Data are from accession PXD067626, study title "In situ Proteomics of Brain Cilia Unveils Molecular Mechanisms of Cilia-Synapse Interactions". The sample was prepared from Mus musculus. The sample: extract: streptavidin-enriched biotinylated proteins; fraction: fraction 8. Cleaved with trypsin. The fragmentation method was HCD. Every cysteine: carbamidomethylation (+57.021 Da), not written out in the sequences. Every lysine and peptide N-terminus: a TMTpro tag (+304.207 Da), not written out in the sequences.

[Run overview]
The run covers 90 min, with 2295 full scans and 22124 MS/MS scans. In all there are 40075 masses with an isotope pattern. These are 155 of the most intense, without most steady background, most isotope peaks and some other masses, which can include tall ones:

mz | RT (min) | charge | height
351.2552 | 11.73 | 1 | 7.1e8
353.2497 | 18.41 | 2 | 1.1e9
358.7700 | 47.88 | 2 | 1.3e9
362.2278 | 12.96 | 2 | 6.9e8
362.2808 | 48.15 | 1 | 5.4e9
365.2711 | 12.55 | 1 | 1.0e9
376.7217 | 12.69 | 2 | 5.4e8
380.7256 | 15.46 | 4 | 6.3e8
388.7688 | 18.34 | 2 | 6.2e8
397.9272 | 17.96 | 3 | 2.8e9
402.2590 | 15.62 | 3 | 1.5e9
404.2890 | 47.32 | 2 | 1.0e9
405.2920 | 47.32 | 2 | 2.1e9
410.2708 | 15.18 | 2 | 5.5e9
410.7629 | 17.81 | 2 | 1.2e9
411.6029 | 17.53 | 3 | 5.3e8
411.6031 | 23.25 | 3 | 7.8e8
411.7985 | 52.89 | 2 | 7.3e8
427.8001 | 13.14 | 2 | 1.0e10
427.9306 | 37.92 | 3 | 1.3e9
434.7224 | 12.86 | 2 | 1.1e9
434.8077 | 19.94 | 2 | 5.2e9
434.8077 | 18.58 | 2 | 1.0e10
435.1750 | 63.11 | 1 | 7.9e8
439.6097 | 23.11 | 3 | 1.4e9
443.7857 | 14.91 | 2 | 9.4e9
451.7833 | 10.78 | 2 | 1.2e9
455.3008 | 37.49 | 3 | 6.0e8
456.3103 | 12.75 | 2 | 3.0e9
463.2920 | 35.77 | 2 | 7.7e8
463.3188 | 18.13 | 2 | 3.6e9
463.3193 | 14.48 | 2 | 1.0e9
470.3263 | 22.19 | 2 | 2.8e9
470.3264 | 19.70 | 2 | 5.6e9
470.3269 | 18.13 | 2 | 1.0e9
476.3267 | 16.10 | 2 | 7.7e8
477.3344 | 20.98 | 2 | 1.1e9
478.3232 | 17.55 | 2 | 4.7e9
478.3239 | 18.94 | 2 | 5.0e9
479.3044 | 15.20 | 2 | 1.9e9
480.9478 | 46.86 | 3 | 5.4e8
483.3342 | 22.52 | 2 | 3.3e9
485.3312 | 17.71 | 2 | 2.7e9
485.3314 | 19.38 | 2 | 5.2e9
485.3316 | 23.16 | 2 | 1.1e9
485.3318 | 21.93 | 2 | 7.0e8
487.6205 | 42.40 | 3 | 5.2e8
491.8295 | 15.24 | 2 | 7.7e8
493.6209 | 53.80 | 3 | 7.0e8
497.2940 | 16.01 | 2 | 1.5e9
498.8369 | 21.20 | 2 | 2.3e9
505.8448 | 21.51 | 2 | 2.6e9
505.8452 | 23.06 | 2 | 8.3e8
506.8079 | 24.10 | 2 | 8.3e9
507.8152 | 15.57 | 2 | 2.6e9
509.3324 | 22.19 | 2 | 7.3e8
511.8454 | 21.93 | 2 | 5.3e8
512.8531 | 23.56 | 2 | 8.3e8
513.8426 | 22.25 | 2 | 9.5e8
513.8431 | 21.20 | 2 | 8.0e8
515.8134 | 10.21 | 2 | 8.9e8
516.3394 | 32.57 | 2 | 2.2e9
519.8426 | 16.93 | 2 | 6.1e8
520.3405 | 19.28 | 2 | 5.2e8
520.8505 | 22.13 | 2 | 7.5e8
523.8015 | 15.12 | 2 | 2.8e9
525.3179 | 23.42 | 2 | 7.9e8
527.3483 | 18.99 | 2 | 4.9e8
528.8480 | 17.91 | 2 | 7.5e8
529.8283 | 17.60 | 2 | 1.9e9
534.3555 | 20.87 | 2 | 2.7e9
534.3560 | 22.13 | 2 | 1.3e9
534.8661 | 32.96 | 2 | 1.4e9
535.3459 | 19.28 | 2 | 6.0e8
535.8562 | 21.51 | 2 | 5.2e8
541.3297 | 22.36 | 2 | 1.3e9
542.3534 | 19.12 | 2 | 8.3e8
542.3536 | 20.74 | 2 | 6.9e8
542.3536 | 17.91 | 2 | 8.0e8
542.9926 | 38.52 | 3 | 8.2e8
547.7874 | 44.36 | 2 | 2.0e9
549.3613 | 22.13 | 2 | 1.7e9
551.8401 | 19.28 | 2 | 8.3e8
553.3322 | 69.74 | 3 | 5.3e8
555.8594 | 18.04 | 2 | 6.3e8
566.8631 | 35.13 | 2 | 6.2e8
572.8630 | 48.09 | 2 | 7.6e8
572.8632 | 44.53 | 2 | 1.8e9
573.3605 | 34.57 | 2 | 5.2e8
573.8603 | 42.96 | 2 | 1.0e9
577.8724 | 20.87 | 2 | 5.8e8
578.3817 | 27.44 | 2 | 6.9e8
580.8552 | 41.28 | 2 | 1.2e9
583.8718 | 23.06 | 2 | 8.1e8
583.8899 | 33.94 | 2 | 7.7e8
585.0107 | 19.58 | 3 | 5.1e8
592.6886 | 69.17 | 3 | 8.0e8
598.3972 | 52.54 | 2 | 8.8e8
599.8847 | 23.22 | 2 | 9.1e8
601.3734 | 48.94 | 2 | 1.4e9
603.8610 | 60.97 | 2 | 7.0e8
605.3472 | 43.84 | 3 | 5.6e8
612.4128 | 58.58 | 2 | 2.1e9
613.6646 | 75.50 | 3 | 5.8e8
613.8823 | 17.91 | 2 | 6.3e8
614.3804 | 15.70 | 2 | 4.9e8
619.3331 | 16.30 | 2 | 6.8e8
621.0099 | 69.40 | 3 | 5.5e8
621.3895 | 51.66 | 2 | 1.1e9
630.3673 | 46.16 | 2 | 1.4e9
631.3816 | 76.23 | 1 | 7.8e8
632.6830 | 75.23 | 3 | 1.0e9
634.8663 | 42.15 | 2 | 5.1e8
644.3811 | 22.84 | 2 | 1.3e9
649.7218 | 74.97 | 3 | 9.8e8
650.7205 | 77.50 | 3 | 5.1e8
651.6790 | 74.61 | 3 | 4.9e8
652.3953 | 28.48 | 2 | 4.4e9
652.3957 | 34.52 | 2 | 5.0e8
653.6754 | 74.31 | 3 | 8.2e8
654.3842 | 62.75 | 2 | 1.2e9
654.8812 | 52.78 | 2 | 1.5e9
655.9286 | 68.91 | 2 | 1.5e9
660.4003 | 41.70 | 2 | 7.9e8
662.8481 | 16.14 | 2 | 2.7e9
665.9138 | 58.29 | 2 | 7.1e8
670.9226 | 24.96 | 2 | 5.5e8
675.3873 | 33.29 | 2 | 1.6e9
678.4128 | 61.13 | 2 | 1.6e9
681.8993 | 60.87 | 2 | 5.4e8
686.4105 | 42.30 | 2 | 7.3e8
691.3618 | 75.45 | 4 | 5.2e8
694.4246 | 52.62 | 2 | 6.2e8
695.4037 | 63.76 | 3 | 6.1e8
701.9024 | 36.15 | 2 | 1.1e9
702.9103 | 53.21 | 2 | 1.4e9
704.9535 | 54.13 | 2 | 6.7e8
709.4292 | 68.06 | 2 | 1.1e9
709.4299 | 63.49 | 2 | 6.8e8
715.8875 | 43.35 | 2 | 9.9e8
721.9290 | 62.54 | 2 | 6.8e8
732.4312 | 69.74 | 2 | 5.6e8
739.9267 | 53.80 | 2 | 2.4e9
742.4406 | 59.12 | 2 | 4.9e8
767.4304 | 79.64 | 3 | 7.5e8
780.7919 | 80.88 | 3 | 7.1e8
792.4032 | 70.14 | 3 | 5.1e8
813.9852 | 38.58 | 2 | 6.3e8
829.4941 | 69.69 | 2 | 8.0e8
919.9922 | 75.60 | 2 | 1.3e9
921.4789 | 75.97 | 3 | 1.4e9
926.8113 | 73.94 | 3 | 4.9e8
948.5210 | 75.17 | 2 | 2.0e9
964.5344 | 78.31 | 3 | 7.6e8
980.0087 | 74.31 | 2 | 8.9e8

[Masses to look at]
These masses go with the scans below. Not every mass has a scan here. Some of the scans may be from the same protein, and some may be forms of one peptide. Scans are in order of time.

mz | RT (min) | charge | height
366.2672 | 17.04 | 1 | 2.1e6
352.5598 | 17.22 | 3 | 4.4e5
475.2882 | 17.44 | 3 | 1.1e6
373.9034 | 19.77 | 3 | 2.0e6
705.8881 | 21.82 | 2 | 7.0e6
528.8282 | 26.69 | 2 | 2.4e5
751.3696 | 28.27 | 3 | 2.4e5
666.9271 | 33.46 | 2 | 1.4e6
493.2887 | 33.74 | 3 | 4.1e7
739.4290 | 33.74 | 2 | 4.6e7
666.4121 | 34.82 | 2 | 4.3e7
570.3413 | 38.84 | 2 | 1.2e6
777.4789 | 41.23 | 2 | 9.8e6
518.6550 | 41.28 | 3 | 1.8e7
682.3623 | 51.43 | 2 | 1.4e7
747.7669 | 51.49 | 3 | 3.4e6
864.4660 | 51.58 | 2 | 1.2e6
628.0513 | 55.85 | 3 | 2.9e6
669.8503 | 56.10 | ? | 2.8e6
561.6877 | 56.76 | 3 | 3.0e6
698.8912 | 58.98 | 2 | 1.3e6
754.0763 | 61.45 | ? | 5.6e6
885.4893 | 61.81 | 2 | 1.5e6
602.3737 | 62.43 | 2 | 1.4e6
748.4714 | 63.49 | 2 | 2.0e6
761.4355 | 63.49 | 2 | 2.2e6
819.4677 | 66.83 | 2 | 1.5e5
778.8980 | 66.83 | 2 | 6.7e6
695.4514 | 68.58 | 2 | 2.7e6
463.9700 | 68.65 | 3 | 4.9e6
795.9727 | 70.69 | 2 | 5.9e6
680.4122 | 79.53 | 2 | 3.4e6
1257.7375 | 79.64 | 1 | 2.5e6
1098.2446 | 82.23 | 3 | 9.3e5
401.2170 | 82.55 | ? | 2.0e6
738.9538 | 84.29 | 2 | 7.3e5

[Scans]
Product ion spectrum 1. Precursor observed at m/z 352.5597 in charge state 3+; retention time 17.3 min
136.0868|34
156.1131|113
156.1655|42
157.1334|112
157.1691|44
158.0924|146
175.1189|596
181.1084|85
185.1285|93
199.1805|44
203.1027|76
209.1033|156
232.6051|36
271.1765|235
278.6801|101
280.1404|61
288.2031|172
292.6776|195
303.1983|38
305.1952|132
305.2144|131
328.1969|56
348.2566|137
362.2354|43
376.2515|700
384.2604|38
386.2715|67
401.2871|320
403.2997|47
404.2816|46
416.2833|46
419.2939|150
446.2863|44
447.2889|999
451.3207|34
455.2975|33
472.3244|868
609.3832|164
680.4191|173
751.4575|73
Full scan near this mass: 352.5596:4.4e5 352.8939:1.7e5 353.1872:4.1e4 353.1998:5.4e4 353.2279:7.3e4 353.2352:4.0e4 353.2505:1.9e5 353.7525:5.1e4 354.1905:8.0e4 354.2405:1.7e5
Leading candidate: AAHALLR
Match confidence: more likely than not
Peak labels:
157.13,int AL-CO
158.09,y1-NH3
175.12,y1
181.11,int AH-CO
185.13,int AL
209.10,int AH
271.18,y2-NH3
280.14,int AHA
288.20,y2
292.68,b3++
305.20,y5++
305.21,whole tag
328.20,b4++
348.26,a1
376.25,b1
384.26,y3-NH3
401.29,y3
419.29,a2
447.29,b2
455.30,y4-NH3
472.32,y4
609.38,y5
680.42,y6

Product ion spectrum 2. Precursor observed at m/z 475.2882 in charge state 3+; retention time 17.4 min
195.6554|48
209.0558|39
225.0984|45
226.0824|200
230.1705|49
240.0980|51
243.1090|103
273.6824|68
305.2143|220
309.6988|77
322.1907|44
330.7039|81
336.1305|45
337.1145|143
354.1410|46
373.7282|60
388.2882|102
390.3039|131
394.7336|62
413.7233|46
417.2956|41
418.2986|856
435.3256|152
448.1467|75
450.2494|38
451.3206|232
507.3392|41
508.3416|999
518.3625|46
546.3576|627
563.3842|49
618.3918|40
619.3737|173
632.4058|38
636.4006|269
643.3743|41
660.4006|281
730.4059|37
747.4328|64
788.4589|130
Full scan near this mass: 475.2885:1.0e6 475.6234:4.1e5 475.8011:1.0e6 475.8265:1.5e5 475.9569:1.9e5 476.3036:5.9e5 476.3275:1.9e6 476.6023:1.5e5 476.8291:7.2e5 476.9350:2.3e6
Leading candidate: LQNQQGK
Match confidence: almost certain
From: Mitochondrial glutamate carrier 2 (Slc25a18, Q9DB41)
Peak labels:
243.11,int QN
305.21,whole tag
390.30,a1
418.30,b1
451.32,y1
508.34,y2
518.36,a2
546.36,b2
618.39,y3-H2O
619.37,y3-NH3
632.41,a3
636.40,y3
643.37,b3-NH3
660.40,b3
747.43,y4-NH3
788.46,b4

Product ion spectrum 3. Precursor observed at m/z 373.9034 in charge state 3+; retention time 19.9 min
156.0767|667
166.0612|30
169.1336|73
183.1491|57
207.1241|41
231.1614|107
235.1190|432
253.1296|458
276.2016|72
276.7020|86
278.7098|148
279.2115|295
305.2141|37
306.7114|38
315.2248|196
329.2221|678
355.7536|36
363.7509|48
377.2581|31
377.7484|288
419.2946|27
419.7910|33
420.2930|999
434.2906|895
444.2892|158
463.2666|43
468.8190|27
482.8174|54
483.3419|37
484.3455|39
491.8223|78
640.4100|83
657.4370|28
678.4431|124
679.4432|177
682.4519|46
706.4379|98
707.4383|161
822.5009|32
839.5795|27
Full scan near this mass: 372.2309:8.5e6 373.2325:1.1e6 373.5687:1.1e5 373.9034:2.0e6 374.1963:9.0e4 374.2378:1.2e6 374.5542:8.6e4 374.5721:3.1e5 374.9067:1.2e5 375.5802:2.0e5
Leading candidate: RPVPLPH
Match confidence: highly likely
From: Dedicator of cytokinesis protein 4 (Dock4, P59764)
Peak labels:
156.08,y1
231.16,b1++
235.12,y2-H2O
253.13,y2
305.21,whole tag
329.22,b3++
377.75,b4++
434.29,b5++
463.27,y4
482.82,b6++
640.41,b3-NH3
657.44,b3

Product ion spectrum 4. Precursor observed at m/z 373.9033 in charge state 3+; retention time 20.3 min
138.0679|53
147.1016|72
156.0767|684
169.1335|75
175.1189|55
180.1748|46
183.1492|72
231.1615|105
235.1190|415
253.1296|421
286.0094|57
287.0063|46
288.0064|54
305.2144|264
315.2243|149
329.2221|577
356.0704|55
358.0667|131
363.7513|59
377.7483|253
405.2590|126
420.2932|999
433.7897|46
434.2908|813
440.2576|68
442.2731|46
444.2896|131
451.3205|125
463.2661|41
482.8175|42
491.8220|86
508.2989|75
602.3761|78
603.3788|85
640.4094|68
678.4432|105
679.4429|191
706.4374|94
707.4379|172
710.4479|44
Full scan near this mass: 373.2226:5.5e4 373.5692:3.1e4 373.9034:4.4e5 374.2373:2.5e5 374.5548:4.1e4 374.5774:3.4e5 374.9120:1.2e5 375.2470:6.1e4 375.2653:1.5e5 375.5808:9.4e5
Same precursor as scan 3 and at about the same time. The peaks in common include scan 3's b1++, b3++, b4++, b5++, b6++, y1, y2 and y4.
Leading candidate: RPVPLPH
Match confidence: almost certain
From: Dedicator of cytokinesis protein 4 (Dock4, P59764)
Peak labels:
138.07,y1-H2O
156.08,y1
231.16,b1++
235.12,y2-H2O
253.13,y2
305.21,whole tag
329.22,b3++
377.75,b4++
434.29,b5++
463.27,y4
482.82,b6++
640.41,b3-NH3

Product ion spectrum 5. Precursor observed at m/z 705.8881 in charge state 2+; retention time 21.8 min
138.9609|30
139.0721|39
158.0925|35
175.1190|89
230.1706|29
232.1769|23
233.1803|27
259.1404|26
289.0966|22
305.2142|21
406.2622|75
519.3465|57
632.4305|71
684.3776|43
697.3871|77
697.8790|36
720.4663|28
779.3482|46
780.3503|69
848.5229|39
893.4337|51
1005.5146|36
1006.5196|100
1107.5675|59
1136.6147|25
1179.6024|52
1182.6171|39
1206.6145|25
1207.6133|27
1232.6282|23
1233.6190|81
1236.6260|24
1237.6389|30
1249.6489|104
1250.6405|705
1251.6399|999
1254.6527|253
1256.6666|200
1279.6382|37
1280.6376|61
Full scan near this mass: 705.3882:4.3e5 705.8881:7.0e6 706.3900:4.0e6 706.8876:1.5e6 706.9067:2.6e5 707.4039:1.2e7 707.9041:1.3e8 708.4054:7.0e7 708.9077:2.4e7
Leading candidate: TLISQCQTR
Match confidence: highly likely
From: Dedicator of cytokinesis protein 4 (Dock4, P59764)
Peak labels:
158.09,y1-NH3
175.12,y1
259.14,y2-NH3
305.21,whole tag
406.26,b1
519.35,b2
632.43,b3
779.35,y6
1005.51,y8

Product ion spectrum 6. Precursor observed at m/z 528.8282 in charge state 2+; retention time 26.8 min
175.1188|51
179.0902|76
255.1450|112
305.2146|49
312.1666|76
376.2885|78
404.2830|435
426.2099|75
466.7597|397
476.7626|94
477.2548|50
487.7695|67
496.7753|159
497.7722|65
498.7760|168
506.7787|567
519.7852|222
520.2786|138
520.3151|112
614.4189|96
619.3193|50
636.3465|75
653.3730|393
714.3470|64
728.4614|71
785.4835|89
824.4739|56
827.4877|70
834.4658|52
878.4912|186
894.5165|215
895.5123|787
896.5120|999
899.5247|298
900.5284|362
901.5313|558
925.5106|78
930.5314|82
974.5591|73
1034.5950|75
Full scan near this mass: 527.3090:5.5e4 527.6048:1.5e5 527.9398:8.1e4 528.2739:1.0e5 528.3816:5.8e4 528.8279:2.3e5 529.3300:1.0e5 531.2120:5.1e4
Leading candidate: VPLNGPR
Match confidence: highly likely
From: Protein arginine N-methyltransferase 7 (Prmt7, Q922X9)
Peak labels:
175.12,y1
255.15,y2-NH3
305.21,whole tag
312.17,y3-NH3
376.29,a1
404.28,b1
426.21,y4-NH3
520.32,p-NH3++
614.42,b3
636.35,y6-NH3
653.37,y6
728.46,b4
785.48,b5

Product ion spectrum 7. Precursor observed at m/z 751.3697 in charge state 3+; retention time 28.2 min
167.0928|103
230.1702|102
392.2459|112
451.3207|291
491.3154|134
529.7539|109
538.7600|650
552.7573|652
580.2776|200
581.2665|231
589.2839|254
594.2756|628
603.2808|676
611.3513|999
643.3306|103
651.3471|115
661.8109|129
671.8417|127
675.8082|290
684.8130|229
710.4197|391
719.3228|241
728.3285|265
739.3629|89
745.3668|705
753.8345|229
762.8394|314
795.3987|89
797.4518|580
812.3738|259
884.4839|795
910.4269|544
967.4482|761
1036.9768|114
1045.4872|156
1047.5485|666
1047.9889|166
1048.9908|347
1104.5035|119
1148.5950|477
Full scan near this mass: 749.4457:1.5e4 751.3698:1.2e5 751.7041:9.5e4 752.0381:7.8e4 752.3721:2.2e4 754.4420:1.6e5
Leading candidate: SVCGSDGHTYSSVCK
Match confidence: almost certain
From: Testican-2 (Spock2, Q9ER58)
Peak labels:
392.25,b1
451.32,y1
491.32,b2
552.76,b8++
594.28,b9-H2O++
603.28,b9++
611.35,y2
643.33,y8++
651.35,b3
671.84,y9++
675.81,b10-H2O++
684.81,b10++
710.42,y3
719.32,b11-H2O++
728.33,b11++
745.37,p-H2O+++
762.84,b12-H2O++
795.40,b5
797.45,y4
812.37,b13-H2O++
884.48,y5
910.43,b6
967.45,b7
1047.55,y6
1104.50,b8
1148.60,y7

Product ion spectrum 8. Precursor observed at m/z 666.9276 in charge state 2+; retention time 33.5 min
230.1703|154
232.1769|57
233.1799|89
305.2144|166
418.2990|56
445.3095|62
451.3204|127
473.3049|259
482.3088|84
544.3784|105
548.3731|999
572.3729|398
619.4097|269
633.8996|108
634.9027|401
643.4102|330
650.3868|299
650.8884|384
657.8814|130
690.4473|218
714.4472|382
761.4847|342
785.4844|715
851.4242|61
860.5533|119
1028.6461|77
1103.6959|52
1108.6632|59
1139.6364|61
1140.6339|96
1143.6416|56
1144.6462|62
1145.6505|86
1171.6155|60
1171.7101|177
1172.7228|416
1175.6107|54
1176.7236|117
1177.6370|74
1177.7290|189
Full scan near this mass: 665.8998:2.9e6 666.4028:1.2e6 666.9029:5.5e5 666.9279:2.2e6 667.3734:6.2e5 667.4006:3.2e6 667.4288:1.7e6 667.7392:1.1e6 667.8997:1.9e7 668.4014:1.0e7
Leading candidate: PAVAAAPK
Match confidence: almost certain
From: Alpha-crystallin B chain (Cryab, P23927)
Peak labels:
305.21,whole tag
445.31,a2
451.32,y1
473.30,b2
544.38,a3
548.37,y2
572.37,b3
619.41,y3
643.41,b4
690.45,y4
714.45,b5
761.48,y5
785.48,b6
860.55,y6

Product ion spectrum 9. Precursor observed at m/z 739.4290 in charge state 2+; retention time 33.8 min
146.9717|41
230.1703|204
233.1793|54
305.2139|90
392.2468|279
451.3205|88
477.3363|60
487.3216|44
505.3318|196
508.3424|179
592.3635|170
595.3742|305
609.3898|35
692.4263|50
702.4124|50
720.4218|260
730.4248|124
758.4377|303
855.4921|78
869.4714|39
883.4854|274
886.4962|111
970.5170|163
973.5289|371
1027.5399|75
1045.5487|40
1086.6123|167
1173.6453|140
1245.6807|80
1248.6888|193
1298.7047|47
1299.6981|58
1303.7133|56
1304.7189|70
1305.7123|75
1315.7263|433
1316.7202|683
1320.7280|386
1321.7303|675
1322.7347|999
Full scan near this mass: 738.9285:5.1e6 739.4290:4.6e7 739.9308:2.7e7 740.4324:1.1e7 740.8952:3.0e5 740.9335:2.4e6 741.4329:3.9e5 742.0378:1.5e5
Leading candidate: SISQYSGK
Match confidence: almost certain
From: Testican-2 (Spock2, Q9ER58)
Peak labels:
305.21,whole tag
392.25,b1
451.32,y1
477.34,a2
487.32,b2-H2O
505.33,b2
508.34,y2
592.36,b3
595.37,y3
692.43,a4
702.41,b4-H2O
720.42,b4
730.42,p-H2O++
758.44,y4
855.49,a5
869.47,y5-NH3
883.49,b5
886.50,y5
970.52,b6
973.53,y6
1027.54,b7
1086.61,y7

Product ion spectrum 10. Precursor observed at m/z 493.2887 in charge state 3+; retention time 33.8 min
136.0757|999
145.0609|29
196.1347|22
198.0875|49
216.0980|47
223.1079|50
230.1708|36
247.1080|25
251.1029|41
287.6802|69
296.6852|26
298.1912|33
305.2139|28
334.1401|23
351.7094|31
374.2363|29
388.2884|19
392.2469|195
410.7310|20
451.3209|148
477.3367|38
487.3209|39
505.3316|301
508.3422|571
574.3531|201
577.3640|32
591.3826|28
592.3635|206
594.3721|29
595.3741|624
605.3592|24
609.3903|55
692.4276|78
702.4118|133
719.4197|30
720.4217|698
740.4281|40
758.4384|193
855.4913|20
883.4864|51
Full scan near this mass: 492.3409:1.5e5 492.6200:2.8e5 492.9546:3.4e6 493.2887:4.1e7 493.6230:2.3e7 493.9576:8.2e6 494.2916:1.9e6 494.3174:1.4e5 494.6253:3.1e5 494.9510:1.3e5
The same neutral mass as scan 9, in a different charge state and at about the same time. Shared peaks include scan 9's b2, b3, b4, b5, y1, y2, y3 and y4.
Leading candidate: SISQYSGK
Match confidence: almost certain
From: Testican-2 (Spock2, Q9ER58)
Peak labels:
136.08,Imm-Y
145.06,int SG
198.09,int SQ-H2O
216.10,int SQ
223.11,int YS-CO
251.10,int YS
298.19,y3++
305.21,whole tag
392.25,b1
451.32,y1
477.34,a2
487.32,b2-H2O
505.33,b2
508.34,y2
574.35,b3-H2O
577.36,y3-H2O
592.36,b3
595.37,y3
692.43,a4
702.41,b4-H2O
720.42,b4
740.43,y4-H2O
758.44,y4
855.49,a5
883.49,b5

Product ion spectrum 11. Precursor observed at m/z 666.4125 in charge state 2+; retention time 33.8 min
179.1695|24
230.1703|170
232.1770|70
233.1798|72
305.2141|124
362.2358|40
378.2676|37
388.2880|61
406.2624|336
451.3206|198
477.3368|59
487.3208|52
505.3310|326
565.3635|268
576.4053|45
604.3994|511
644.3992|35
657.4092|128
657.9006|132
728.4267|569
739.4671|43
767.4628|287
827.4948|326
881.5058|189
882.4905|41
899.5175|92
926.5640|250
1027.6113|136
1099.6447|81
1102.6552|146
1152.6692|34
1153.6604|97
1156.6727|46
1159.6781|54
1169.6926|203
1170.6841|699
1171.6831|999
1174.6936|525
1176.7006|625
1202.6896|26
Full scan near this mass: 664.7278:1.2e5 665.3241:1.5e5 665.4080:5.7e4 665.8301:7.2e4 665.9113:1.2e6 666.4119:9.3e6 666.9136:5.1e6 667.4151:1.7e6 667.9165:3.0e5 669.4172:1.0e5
Leading candidate: TVVYGGK
Match confidence: almost certain
From: Alpha-aminoadipic semialdehyde dehydrogenase (Aldh7a1, Q9DBF1)
Peak labels:
305.21,whole tag
378.27,a1
406.26,b1
451.32,y1
477.34,a2
487.32,b2-H2O
505.33,b2
565.36,y3
576.41,a3
604.40,b3
657.41,p-H2O++
657.90,p-NH3++
728.43,y4
739.47,a4
767.46,b4
827.49,y5
881.51,b6
926.56,y6

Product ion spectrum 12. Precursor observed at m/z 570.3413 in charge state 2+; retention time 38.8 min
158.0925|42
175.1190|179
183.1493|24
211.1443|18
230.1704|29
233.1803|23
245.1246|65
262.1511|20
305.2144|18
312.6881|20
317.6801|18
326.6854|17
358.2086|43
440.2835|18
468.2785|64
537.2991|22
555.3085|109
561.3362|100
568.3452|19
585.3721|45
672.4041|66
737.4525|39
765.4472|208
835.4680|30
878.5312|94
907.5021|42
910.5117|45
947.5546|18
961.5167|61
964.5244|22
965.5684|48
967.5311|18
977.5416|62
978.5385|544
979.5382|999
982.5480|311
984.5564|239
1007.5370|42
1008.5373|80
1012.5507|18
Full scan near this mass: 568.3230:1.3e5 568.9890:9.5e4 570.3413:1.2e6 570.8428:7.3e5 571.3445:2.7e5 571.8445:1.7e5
Leading candidate: YSPILSR
Match confidence: almost certain
From: Conserved oligomeric Golgi complex subunit 1 (Cog1, Q9Z160)
Peak labels:
158.09,y1-NH3
175.12,y1
245.12,y2-NH3
262.15,y2
305.21,whole tag
358.21,y3-NH3
440.28,a1
468.28,b1
537.30,b2-H2O
555.31,b2
561.34,p-H2O++
568.35,y5-NH3
585.37,y5
672.40,y6
737.45,a4
765.45,b4
878.53,b5
947.55,b6-H2O
965.57,b6

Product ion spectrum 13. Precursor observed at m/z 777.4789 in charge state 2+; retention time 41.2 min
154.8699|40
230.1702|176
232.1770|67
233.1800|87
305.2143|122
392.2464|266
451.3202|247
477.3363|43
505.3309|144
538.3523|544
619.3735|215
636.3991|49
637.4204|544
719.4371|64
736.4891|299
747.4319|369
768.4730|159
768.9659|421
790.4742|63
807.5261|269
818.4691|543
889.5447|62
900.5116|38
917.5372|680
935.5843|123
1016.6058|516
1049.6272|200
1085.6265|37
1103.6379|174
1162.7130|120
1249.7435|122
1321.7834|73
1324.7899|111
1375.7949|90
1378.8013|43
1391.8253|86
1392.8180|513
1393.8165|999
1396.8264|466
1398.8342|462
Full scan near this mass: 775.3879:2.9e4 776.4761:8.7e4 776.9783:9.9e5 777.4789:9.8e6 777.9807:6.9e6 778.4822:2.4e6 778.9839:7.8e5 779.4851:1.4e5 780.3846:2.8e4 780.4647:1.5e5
Leading candidate: SLNQAVVSK
Match confidence: almost certain
From: COP9 signalosome complex subunit 2 (Cops2, P61202)
Peak labels:
305.21,whole tag
392.25,b1
451.32,y1
477.34,a2
505.33,b2
538.35,y2
619.37,b3
637.42,y3
719.44,a4
736.49,y4
747.43,b4
768.47,p-H2O++
768.97,p-NH3++
790.47,a5
807.53,y5
818.47,b5
889.54,a6
900.51,b6-NH3
917.54,b6
935.58,y6
1016.61,b7
1049.63,y7
1085.63,b8-H2O
1103.64,b8
1162.71,y8

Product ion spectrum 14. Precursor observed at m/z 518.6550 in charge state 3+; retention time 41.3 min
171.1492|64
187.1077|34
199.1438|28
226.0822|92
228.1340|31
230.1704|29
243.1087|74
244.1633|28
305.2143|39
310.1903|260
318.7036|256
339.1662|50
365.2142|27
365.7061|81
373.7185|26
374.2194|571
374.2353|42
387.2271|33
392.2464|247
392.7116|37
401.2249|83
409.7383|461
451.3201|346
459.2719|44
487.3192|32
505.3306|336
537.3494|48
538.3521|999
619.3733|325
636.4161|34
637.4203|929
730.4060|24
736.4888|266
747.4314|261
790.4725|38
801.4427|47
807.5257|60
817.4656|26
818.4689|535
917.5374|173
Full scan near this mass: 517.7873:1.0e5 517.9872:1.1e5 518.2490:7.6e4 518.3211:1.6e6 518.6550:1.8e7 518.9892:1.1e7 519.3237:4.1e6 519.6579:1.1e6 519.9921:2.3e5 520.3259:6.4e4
Same neutral mass as scan 13, at another charge and at about the same time. Shared peaks include scan 13's b4, b5, b6, y1, y2, y3, y4 and y5.
Leading candidate: SLNQAVVSK
Match confidence: almost certain
From: COP9 signalosome complex subunit 2 (Cops2, P61202)
Peak labels:
171.15,int VV-CO
187.11,int VS
199.14,int VV
228.13,int LN
243.11,int NQ
305.21,whole tag
392.25,b1
451.32,y1
487.32,b2-H2O
505.33,b2
538.35,y2
619.37,b3
637.42,y3
730.41,b4-NH3
736.49,y4
747.43,b4
790.47,a5
801.44,b5-NH3
807.53,y5
818.47,b5
917.54,b6

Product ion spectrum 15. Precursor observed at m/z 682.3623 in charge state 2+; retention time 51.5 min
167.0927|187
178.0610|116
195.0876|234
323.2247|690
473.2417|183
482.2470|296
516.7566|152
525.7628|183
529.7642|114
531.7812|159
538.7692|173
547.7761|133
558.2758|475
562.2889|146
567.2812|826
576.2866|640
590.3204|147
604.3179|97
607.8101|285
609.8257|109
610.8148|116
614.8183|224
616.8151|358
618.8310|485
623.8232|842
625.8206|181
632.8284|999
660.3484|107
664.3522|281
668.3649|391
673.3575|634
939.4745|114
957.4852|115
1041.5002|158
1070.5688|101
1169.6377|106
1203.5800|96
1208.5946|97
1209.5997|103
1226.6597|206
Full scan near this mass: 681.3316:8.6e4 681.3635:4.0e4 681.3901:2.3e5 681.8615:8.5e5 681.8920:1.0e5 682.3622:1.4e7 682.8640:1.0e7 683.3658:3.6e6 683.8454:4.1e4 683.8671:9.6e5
Leading candidate: not identified

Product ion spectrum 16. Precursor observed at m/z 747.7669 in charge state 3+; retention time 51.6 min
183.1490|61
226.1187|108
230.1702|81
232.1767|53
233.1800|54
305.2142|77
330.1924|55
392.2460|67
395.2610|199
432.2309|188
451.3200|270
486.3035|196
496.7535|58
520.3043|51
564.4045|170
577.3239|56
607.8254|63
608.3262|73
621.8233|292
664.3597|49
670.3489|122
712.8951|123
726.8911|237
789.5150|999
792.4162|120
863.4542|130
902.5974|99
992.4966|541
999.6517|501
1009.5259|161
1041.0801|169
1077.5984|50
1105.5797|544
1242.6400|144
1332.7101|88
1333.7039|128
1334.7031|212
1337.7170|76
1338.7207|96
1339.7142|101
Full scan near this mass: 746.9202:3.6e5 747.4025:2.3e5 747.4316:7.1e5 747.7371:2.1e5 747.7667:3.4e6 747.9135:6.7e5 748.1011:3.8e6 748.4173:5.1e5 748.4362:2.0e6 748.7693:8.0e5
Leading candidate: SQGSQAELHPLPQLK
Match confidence: almost certain
From: Serine/threonine-protein phosphatase 2A 56 kDa regulatory subunit alpha isoform (Ppp2r5a, Q6PD03)
Peak labels:
226.12,int PQ
305.21,whole tag
392.25,b1
395.26,y4++
451.32,y1
520.30,b2
564.40,y2
577.32,b3
621.82,b9++
664.36,b4
670.35,b10++
726.89,b11++
789.52,y4
792.42,b5
863.45,b6
902.60,y5
992.50,b7
999.65,y6
1105.58,b8
1242.64,b9

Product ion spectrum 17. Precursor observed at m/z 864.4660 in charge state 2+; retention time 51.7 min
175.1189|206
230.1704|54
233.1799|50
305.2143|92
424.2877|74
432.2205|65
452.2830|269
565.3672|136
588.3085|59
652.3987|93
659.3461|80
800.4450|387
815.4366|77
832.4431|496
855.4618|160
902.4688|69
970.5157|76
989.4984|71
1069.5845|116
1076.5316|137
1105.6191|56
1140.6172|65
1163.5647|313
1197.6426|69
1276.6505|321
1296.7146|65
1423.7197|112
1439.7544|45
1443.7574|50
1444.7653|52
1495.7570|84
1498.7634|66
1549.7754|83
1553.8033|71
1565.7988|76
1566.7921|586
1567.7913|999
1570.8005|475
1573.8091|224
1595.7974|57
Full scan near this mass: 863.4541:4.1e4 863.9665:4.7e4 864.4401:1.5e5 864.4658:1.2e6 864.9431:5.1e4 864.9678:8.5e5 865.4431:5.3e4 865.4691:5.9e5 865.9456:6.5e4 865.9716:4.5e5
Leading candidate: FLSSSSGVAGVGAER
Match confidence: almost certain
From: Calcium/calmodulin-dependent protein kinase type 1D (Camk1d, Q8BW96)
Peak labels:
175.12,y1
305.21,whole tag
424.29,a1
432.22,y4
452.28,b1
565.37,b2
588.31,y6
652.40,b3
659.35,y7
815.44,y9
855.46,p-H2O++
902.47,y10
970.52,b7
989.50,y11
1069.58,b8
1076.53,y12
1140.62,b9
1163.56,y13
1197.64,b10
1276.65,y14
1296.71,b11
1553.80,b14

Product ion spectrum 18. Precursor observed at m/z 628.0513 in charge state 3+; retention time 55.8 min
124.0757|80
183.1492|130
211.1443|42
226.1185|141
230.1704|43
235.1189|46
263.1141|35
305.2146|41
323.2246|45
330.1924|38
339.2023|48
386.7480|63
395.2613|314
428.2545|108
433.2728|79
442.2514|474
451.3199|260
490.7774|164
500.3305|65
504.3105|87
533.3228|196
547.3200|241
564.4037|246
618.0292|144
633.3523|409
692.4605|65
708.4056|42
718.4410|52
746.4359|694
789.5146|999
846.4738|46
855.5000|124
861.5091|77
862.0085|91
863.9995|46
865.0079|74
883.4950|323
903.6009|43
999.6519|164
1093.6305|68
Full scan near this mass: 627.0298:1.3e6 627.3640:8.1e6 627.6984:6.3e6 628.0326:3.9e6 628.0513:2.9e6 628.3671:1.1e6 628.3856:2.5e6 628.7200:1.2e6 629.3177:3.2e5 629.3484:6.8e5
Against scan 16, the neutral mass is about 359.15 Da lighter. Shared peaks include scan 16's y1, y2, y4, y4++ and y6. Shifted by that mass: scan 16's b5 to 433.27 (b1 here), b6 to 504.31 (b2 here), b7 to 633.35 (b3 here), b8 to 746.44 (b4 here), b9 to 883.50 (b5 here).
Leading candidate: QAELHPLPQLK
Match confidence: almost certain
From: Serine/threonine-protein phosphatase 2A 56 kDa regulatory subunit alpha isoform (Ppp2r5a, Q6PD03)
Peak labels:
183.15,int PL-CO
211.14,int PL
226.12,int PQ
235.12,int HP
305.21,whole tag
339.20,int LPQ
386.75,y4-NH3++
395.26,y4++
433.27,b1
442.25,b5++
451.32,y1
490.78,b6++
500.33,y6++
504.31,b2
547.32,b7++
564.40,y2
633.35,b3
692.46,y3
718.44,a4
746.44,b4
789.51,y4
855.50,a5
883.50,b5
999.65,y6
1093.63,b7

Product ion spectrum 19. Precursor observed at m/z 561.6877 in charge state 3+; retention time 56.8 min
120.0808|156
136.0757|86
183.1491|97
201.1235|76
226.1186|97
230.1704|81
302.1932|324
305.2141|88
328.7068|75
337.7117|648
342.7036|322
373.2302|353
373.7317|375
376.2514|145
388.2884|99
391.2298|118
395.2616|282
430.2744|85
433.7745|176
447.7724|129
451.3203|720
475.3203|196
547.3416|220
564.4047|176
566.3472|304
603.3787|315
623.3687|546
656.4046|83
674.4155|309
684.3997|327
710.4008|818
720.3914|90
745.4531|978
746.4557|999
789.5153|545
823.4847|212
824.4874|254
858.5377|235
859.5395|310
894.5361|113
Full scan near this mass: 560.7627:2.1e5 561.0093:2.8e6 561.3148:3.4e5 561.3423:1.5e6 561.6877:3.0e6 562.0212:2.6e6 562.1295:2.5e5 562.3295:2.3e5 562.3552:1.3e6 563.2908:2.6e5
Relative to scan 18, this peptide measures about 199.09 Da lighter. Recurring here: that scan's y1, y2, y4 and y4++. Shifted by that mass, divided by the ion's charge: that scan's b4 to 547.34 (b2 here), b5 to 684.40 (b3 here), b5++ to 342.70 (b3++ here), b6++ to 391.23 (b4++ here), b7 to 894.54 (b5 here).
Leading candidate: ELHPLPQLK
Match confidence: almost certain
From: Serine/threonine-protein phosphatase 2A 56 kDa regulatory subunit alpha isoform (Ppp2r5a, Q6PD03)
Peak labels:
305.21,whole tag
342.70,b3++
391.23,b4++
395.26,y4++
447.77,b5++
451.32,y1
547.34,b2
564.40,y2
656.40,a3
684.40,b3
789.52,y4
894.54,b5

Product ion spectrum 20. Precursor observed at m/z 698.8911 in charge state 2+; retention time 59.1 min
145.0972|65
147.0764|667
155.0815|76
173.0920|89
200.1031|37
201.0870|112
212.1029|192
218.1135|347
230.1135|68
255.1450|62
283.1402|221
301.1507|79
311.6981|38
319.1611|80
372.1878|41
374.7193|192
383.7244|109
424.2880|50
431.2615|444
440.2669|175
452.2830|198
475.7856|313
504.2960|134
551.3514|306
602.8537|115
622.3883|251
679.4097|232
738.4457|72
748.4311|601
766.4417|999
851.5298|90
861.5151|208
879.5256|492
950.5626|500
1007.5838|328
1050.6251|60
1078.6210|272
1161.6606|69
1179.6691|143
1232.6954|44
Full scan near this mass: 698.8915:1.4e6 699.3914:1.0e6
Leading candidate: FVAGSLAGATAQ
Match confidence: almost certain
From: Mitochondrial adenyl nucleotide antiporter SLC25A23 (Slc25a23, Q6GQS1)
Peak labels:
145.10,int AT-CO
147.08,y1
155.08,int AT-H2O
173.09,int AT
200.10,y2-H2O
201.09,y2-NH3
212.10,int GAT-H2O
218.11,y2
230.11,int GAT
301.15,y3-H2O
319.16,y3
372.19,y4-H2O
424.29,a1
452.28,b1
551.35,b2
622.39,b3
679.41,b4
738.45,a5
748.43,b5-H2O
766.44,b5
851.53,a6
861.52,b6-H2O
879.53,b6
950.56,b7
1007.58,b8
1050.63,a9
1078.62,b9
1161.66,b10-H2O
1179.67,b10
1232.70,b11-H2O

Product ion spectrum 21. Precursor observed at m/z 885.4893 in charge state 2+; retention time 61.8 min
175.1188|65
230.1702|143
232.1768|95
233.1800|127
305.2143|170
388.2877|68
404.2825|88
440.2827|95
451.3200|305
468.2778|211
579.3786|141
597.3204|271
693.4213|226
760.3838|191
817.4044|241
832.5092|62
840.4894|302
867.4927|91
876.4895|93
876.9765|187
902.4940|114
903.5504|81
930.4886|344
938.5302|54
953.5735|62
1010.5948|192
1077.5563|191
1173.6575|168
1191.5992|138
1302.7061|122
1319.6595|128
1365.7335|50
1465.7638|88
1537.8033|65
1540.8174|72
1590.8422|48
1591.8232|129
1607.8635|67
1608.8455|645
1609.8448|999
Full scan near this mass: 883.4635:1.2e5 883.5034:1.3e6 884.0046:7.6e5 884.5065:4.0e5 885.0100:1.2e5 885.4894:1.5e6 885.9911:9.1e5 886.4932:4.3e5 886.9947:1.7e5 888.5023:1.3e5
Leading candidate: YEYGIFNQK
Match confidence: almost certain
From: Glycogen phosphorylase, liver form (Pygl, Q9ET01)
Peak labels:
305.21,whole tag
440.28,a1
451.32,y1
468.28,b1
579.38,y2
597.32,b2
693.42,y3
760.38,b3
817.40,b4
840.49,y4
876.49,p-H2O++
876.98,p-NH3++
902.49,a5
930.49,b5
953.57,y5
1010.59,y6
1077.56,b6
1173.66,y7
1191.60,b7
1302.71,y8
1319.66,b8

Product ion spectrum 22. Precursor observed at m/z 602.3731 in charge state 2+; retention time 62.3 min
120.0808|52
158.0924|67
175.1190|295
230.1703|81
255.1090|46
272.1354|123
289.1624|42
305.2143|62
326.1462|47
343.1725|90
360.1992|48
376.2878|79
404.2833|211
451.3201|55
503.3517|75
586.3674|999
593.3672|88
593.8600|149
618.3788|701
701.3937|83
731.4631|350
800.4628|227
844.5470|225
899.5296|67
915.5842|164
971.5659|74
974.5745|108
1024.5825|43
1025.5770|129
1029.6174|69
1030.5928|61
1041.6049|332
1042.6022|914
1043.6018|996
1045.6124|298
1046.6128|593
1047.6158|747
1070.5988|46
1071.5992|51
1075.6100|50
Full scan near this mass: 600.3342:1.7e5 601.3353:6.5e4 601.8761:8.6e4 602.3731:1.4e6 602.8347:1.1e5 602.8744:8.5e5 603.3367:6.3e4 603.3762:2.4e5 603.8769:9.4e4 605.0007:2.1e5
Leading candidate: VVDLLANR
Match confidence: almost certain
From: Rho GTPase-activating protein 21 (Arhgap21, Q6DFV3)
Peak labels:
158.09,y1-NH3
175.12,y1
272.14,y2-NH3
289.16,y2
305.21,whole tag
343.17,y3-NH3
360.20,y3
376.29,a1
404.28,b1
503.35,b2
586.37,y5
593.37,p-H2O++
593.86,p-NH3++
618.38,b3
701.39,y6
731.46,b4
800.46,y7
844.55,b5
915.58,b6

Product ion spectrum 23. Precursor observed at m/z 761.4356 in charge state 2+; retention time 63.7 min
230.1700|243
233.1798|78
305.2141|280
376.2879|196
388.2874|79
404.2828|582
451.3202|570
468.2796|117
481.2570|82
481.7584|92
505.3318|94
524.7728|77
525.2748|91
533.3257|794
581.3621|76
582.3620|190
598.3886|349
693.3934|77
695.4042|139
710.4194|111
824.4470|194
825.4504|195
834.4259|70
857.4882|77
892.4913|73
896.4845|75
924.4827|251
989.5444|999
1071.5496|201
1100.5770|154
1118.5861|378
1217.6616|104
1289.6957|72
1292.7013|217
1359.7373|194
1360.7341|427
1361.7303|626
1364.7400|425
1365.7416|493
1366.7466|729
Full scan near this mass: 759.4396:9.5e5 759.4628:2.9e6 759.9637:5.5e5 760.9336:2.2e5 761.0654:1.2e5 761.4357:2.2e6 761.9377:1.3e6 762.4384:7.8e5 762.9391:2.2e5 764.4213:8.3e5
Leading candidate: VEPMYFK
Match confidence: almost certain
From: Cytoglobin (Cygb, Q9CX80)
Peak labels:
305.21,whole tag
376.29,a1
404.28,b1
451.32,y1
505.33,a2
533.33,b2
581.36,y2-NH3
598.39,y2
892.49,y4
896.48,a5
924.48,b5
989.54,y5
1071.55,b6
1100.58,y6-H2O
1118.59,y6

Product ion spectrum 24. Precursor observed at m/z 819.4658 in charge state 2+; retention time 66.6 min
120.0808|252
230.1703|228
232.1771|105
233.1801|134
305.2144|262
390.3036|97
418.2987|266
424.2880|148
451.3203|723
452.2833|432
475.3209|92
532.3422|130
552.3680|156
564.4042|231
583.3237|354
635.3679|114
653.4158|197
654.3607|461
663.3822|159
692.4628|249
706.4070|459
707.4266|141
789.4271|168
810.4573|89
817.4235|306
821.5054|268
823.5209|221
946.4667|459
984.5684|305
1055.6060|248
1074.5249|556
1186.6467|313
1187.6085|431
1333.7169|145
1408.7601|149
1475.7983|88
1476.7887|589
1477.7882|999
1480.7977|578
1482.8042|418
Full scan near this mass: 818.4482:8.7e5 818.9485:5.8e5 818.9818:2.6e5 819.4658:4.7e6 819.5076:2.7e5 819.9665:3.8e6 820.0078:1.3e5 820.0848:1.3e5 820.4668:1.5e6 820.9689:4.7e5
Leading candidate: FMAYEQIK
Match confidence: almost certain
From: Mitochondrial adenyl nucleotide antiporter SLC25A23 (Slc25a23, Q6GQS1)
Peak labels:
120.08,Imm-F
305.21,whole tag
424.29,a1
451.32,y1
452.28,b1
564.40,y2
583.32,b2
654.36,b3
692.46,y3
789.43,a4
810.46,p-H2O++
817.42,b4
821.51,y4
946.47,b5
984.57,y5
1055.61,y6
1074.52,b6
1186.65,y7
1187.61,b7

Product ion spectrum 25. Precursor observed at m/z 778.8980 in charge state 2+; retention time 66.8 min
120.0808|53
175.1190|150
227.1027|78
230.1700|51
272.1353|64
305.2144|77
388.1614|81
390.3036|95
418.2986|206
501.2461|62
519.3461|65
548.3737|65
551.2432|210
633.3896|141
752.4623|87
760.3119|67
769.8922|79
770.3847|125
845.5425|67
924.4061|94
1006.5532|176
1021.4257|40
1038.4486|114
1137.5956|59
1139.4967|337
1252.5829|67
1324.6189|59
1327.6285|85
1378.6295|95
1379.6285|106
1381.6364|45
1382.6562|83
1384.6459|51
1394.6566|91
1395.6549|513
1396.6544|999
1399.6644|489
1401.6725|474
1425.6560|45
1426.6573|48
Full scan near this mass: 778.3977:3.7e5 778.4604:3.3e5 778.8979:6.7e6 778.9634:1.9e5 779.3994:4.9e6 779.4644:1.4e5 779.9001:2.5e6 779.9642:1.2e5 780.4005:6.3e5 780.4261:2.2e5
Leading candidate: LTNFPEMMNR
Match confidence: almost certain
From: COP9 signalosome complex subunit 2 (Cops2, P61202)
Peak labels:
120.08,Imm-F
175.12,y1
272.14,y2-NH3
305.21,whole tag
390.30,a1
418.30,b1
519.35,b2
551.24,y4
633.39,b3
760.31,y6-NH3
769.89,p-H2O++
770.38,p-NH3++
924.41,y7
1006.55,b6
1021.43,y8-NH3
1038.45,y8
1137.60,b7
1139.50,y9

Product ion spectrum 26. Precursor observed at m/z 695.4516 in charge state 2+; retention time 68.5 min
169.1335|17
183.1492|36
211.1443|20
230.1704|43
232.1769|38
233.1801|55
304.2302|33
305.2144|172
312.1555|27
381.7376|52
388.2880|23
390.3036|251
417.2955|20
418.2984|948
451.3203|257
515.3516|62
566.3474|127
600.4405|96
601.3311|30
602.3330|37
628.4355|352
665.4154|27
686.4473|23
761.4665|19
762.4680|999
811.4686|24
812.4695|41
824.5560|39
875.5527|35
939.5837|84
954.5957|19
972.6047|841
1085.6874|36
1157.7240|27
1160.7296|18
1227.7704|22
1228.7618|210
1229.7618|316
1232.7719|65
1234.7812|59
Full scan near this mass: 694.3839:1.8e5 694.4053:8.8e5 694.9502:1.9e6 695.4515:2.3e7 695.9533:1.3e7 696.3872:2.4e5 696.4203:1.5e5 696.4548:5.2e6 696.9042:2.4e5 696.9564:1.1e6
Leading candidate: LPIPVDK
Match confidence: highly likely
From: Dedicator of cytokinesis protein 4 (Dock4, P59764) (or a close relative)
Peak labels:
183.15,int PI-CO
211.14,int PI
305.21,whole tag
312.16,int PVD
381.74,y4++
390.30,a1
418.30,b1
451.32,y1
515.35,b2
566.35,y2
600.44,a3
628.44,b3
665.42,y3
686.45,p-H2O++
762.47,y4
824.56,b5
875.55,y5
939.58,b6
954.60,y6-H2O
972.60,y6

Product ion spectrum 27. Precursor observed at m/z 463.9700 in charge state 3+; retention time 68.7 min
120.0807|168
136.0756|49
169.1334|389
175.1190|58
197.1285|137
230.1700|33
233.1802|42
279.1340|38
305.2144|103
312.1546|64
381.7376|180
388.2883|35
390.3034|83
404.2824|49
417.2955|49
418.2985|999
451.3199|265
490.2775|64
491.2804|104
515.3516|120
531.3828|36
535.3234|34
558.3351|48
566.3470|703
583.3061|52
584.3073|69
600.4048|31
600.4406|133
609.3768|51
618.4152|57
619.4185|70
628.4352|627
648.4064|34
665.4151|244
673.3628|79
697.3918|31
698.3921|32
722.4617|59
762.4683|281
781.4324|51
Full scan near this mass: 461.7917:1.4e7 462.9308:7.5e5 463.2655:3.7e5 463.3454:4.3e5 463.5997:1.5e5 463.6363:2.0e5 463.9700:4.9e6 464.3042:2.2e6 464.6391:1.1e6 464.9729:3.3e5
The same neutral mass as scan 26, at another charge and at about the same time. Recurring here: that scan's b1, b2, b3, y1, y2, y3, y4 and y4++.
Leading candidate: LPIPVDK
Match confidence: highly likely
From: Dedicator of cytokinesis protein 4 (Dock4, P59764) (or a close relative)
Peak labels:
169.13,int PV-CO
197.13,int PV
305.21,whole tag
312.15,int PVD
381.74,y4++
390.30,a1
418.30,b1
451.32,y1
515.35,b2
566.35,y2
600.44,a3
628.44,b3
665.42,y3
762.47,y4

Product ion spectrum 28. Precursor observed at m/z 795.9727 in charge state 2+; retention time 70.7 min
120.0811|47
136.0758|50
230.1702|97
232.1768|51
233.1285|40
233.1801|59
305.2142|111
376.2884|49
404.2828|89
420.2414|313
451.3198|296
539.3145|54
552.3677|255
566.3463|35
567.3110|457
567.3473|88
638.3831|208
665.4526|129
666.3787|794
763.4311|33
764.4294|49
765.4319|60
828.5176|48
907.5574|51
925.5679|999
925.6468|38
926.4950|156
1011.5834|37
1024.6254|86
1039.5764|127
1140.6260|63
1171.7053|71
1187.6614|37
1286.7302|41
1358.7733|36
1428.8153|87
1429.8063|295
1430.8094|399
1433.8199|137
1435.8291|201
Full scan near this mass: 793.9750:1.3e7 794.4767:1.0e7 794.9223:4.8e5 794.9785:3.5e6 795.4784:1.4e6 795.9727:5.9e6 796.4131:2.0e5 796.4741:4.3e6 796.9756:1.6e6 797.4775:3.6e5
Leading candidate: DFVPYITK
Match confidence: almost certain
From: Tuberin (Tsc2, Q61037)
Peak labels:
120.08,Imm-F
136.08,Imm-Y
305.21,whole tag
420.24,b1
451.32,y1
539.31,a2
552.37,y2
567.31,b2
638.38,a3
665.45,y3
666.38,b3
763.43,b4
828.52,y4
907.56,y5-H2O
925.57,y5
926.50,b5
1011.58,a6
1039.58,b6
1140.63,b7
1171.71,y7

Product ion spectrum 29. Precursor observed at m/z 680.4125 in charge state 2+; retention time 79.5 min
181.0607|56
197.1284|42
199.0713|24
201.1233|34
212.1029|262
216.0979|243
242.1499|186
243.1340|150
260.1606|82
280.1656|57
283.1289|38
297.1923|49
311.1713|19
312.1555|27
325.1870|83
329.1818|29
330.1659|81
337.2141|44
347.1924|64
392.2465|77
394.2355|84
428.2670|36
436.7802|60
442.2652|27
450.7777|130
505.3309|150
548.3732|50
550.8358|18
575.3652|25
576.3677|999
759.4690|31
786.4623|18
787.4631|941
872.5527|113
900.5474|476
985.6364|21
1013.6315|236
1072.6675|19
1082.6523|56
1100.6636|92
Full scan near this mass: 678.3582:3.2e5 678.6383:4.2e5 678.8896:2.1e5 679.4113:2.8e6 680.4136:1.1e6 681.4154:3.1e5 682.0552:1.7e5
Leading candidate: SLAPNILSQL
Match confidence: almost certain
From: Peroxiredoxin-5, mitochondrial (Prdx5, P99029)
Peak labels:
201.12,int LS
212.10,int PN
216.10,int SQ
242.15,y2-H2O
243.13,y2-NH3
260.16,y2
325.19,int PNI
329.18,y3-H2O
330.17,y3-NH3
347.19,y3
392.25,b1
442.27,y4-H2O
505.33,b2
548.37,a3
576.37,b3
759.47,a5
787.46,b5
872.55,a6
900.55,b6
985.64,a7
1013.63,b7
1072.67,a8
1082.65,b8-H2O
1100.66,b8

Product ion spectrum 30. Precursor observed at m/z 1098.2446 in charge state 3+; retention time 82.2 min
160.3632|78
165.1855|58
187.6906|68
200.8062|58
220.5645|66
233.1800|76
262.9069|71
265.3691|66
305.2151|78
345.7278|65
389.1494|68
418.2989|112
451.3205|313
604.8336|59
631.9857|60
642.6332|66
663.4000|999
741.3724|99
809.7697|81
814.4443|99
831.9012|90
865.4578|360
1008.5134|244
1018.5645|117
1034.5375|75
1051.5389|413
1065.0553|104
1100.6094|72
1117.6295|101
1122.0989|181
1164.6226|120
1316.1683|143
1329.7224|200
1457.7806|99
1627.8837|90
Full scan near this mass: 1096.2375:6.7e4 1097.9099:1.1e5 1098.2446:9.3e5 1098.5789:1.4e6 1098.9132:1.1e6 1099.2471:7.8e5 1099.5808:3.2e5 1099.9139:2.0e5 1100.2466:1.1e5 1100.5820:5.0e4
Leading candidate: IMRPTDVPDQGLLCDLLWSDPDK
Match confidence: almost certain
From: Serine/threonine-protein phosphatase PP1-alpha catalytic subunit (Ppp1ca, P62137) (or a close relative)
Peak labels:
305.22,whole tag
389.15,int LCD
418.30,b1
451.32,y1
663.40,y3
814.44,b12++
865.46,y5
1008.51,b15++
1018.56,b6
1051.54,y6
1065.06,b16++
1100.61,b7-NH3
1117.63,b7
1164.62,y7
1329.72,b9
1457.78,b10
1627.88,b12

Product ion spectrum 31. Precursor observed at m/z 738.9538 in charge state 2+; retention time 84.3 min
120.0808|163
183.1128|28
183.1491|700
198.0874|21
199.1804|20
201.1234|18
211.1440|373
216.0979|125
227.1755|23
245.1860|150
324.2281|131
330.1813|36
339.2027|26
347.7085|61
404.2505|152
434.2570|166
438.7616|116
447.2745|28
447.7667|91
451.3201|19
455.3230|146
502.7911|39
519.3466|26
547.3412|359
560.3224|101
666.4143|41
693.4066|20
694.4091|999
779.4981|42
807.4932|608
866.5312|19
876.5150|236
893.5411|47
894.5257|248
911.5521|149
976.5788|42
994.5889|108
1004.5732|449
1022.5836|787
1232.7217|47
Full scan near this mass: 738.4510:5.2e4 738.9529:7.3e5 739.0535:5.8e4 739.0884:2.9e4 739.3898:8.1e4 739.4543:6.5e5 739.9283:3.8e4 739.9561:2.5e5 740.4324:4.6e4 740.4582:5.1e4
Leading candidate: EIFLSQPILL
Match confidence: almost certain
From: Serine/threonine-protein phosphatase PP1-alpha catalytic subunit (Ppp1ca, P62137) (or a close relative)
Peak labels:
120.08,Imm-F
183.11,int LS-H2O
183.15,int PI-CO
198.09,int SQ-H2O
201.12,int LS
211.14,int PI
216.10,int SQ
227.18,y2-H2O
245.19,y2
324.23,int PIL
339.20,int QPI
434.26,b1
455.32,y4
519.35,a2
547.34,b2
666.41,a3
694.41,b3
779.50,a4
807.49,b4
866.53,a5
876.52,b5-H2O
894.53,b5
994.59,a6
1004.57,b6-H2O
1022.58,b6
1232.72,b8

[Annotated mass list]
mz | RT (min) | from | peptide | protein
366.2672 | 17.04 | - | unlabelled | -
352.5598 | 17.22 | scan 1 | AAHALLR (uncertain) | -
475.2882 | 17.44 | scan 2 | LQNQQGK | Slc25a18
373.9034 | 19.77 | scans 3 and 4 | RPVPLPH | Dock4
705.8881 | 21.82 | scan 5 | TLISQCQTR | Dock4
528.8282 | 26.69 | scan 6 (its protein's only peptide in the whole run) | VPLNGPR | Prmt7 (rests on one peptide)
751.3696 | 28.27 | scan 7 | SVCGSDGHTYSSVCK | Spock2
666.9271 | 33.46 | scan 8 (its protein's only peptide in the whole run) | PAVAAAPK | Cryab (rests on one peptide)
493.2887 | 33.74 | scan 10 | SISQYSGK | Spock2
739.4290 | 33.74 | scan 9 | SISQYSGK | Spock2
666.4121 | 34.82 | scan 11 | TVVYGGK | Aldh7a1
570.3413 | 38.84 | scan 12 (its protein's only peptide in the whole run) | YSPILSR | Cog1 (rests on one peptide)
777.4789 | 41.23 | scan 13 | SLNQAVVSK | Cops2
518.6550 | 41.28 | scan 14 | SLNQAVVSK | Cops2
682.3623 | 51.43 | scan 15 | unlabelled | -
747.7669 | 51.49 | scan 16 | SQGSQAELHPLPQLK | Ppp2r5a
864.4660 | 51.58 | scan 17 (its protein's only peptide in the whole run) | FLSSSSGVAGVGAER | Camk1d (rests on one peptide)
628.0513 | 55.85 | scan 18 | QAELHPLPQLK | Ppp2r5a
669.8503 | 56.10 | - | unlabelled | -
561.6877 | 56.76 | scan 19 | ELHPLPQLK | Ppp2r5a
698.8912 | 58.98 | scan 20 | FVAGSLAGATAQ | Slc25a23
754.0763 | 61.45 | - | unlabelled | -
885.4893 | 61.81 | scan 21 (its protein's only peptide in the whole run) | YEYGIFNQK | Pygl (rests on one peptide)
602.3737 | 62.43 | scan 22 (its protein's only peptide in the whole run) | VVDLLANR | Arhgap21 (rests on one peptide)
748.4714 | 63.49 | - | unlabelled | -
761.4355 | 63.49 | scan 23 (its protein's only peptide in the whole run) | VEPMYFK | Cygb (rests on one peptide)
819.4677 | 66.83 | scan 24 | FMAYEQIK | Slc25a23
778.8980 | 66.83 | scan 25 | LTNFPEMMNR | Cops2
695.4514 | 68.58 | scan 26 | LPIPVDK | Dock4 (or a close relative)
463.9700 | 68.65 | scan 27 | LPIPVDK | Dock4 (or a close relative)
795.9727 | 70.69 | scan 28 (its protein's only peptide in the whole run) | DFVPYITK | Tsc2 (rests on one peptide)
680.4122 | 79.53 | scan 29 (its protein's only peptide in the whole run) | SLAPNILSQL | Prdx5 (rests on one peptide)
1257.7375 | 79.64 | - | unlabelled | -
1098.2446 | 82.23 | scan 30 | IMRPTDVPDQGLLCDLLWSDPDK | Ppp1ca (or a close relative)
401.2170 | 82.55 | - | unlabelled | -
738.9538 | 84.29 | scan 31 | EIFLSQPILL | Ppp1ca (or a close relative)

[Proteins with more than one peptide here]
- Scans 3, 4, 5, 26 and 27: 3 peptides of Dedicator of cytokinesis protein 4 (Dock4, P59764). These scans cover residues 473-479, 1494-1502 and 1924-1930 of its 1978 residues. 1 of the peptides could also come from a close relative.
- Scans 7, 9 and 10: 2 peptides of Testican-2 (Spock2, Q9ER58). These scans cover residues 47-54 and 146-160 of its 423 residues.
- Scans 13, 14 and 25: 2 peptides of COP9 signalosome complex subunit 2 (Cops2, P61202). These scans cover residues 82-91 and 433-441 of its 443 residues.
- Scans 16, 18 and 19: 3 peptides of Serine/threonine-protein phosphatase 2A 56 kDa regulatory subunit alpha isoform (Ppp2r5a, Q6PD03). These scans cover residues 46-60 of its 486 residues.
- Scans 20 and 24: 2 peptides of Mitochondrial adenyl nucleotide antiporter SLC25A23 (Slc25a23, Q6GQS1). These scans cover residues 259-266 and 282-293 of its 467 residues.
- Scans 30 and 31: 2 peptides of Serine/threonine-protein phosphatase PP1-alpha catalytic subunit (Ppp1ca, P62137). These scans cover residues 44-53 and 189-211 of its 330 residues. Each could also come from a close relative.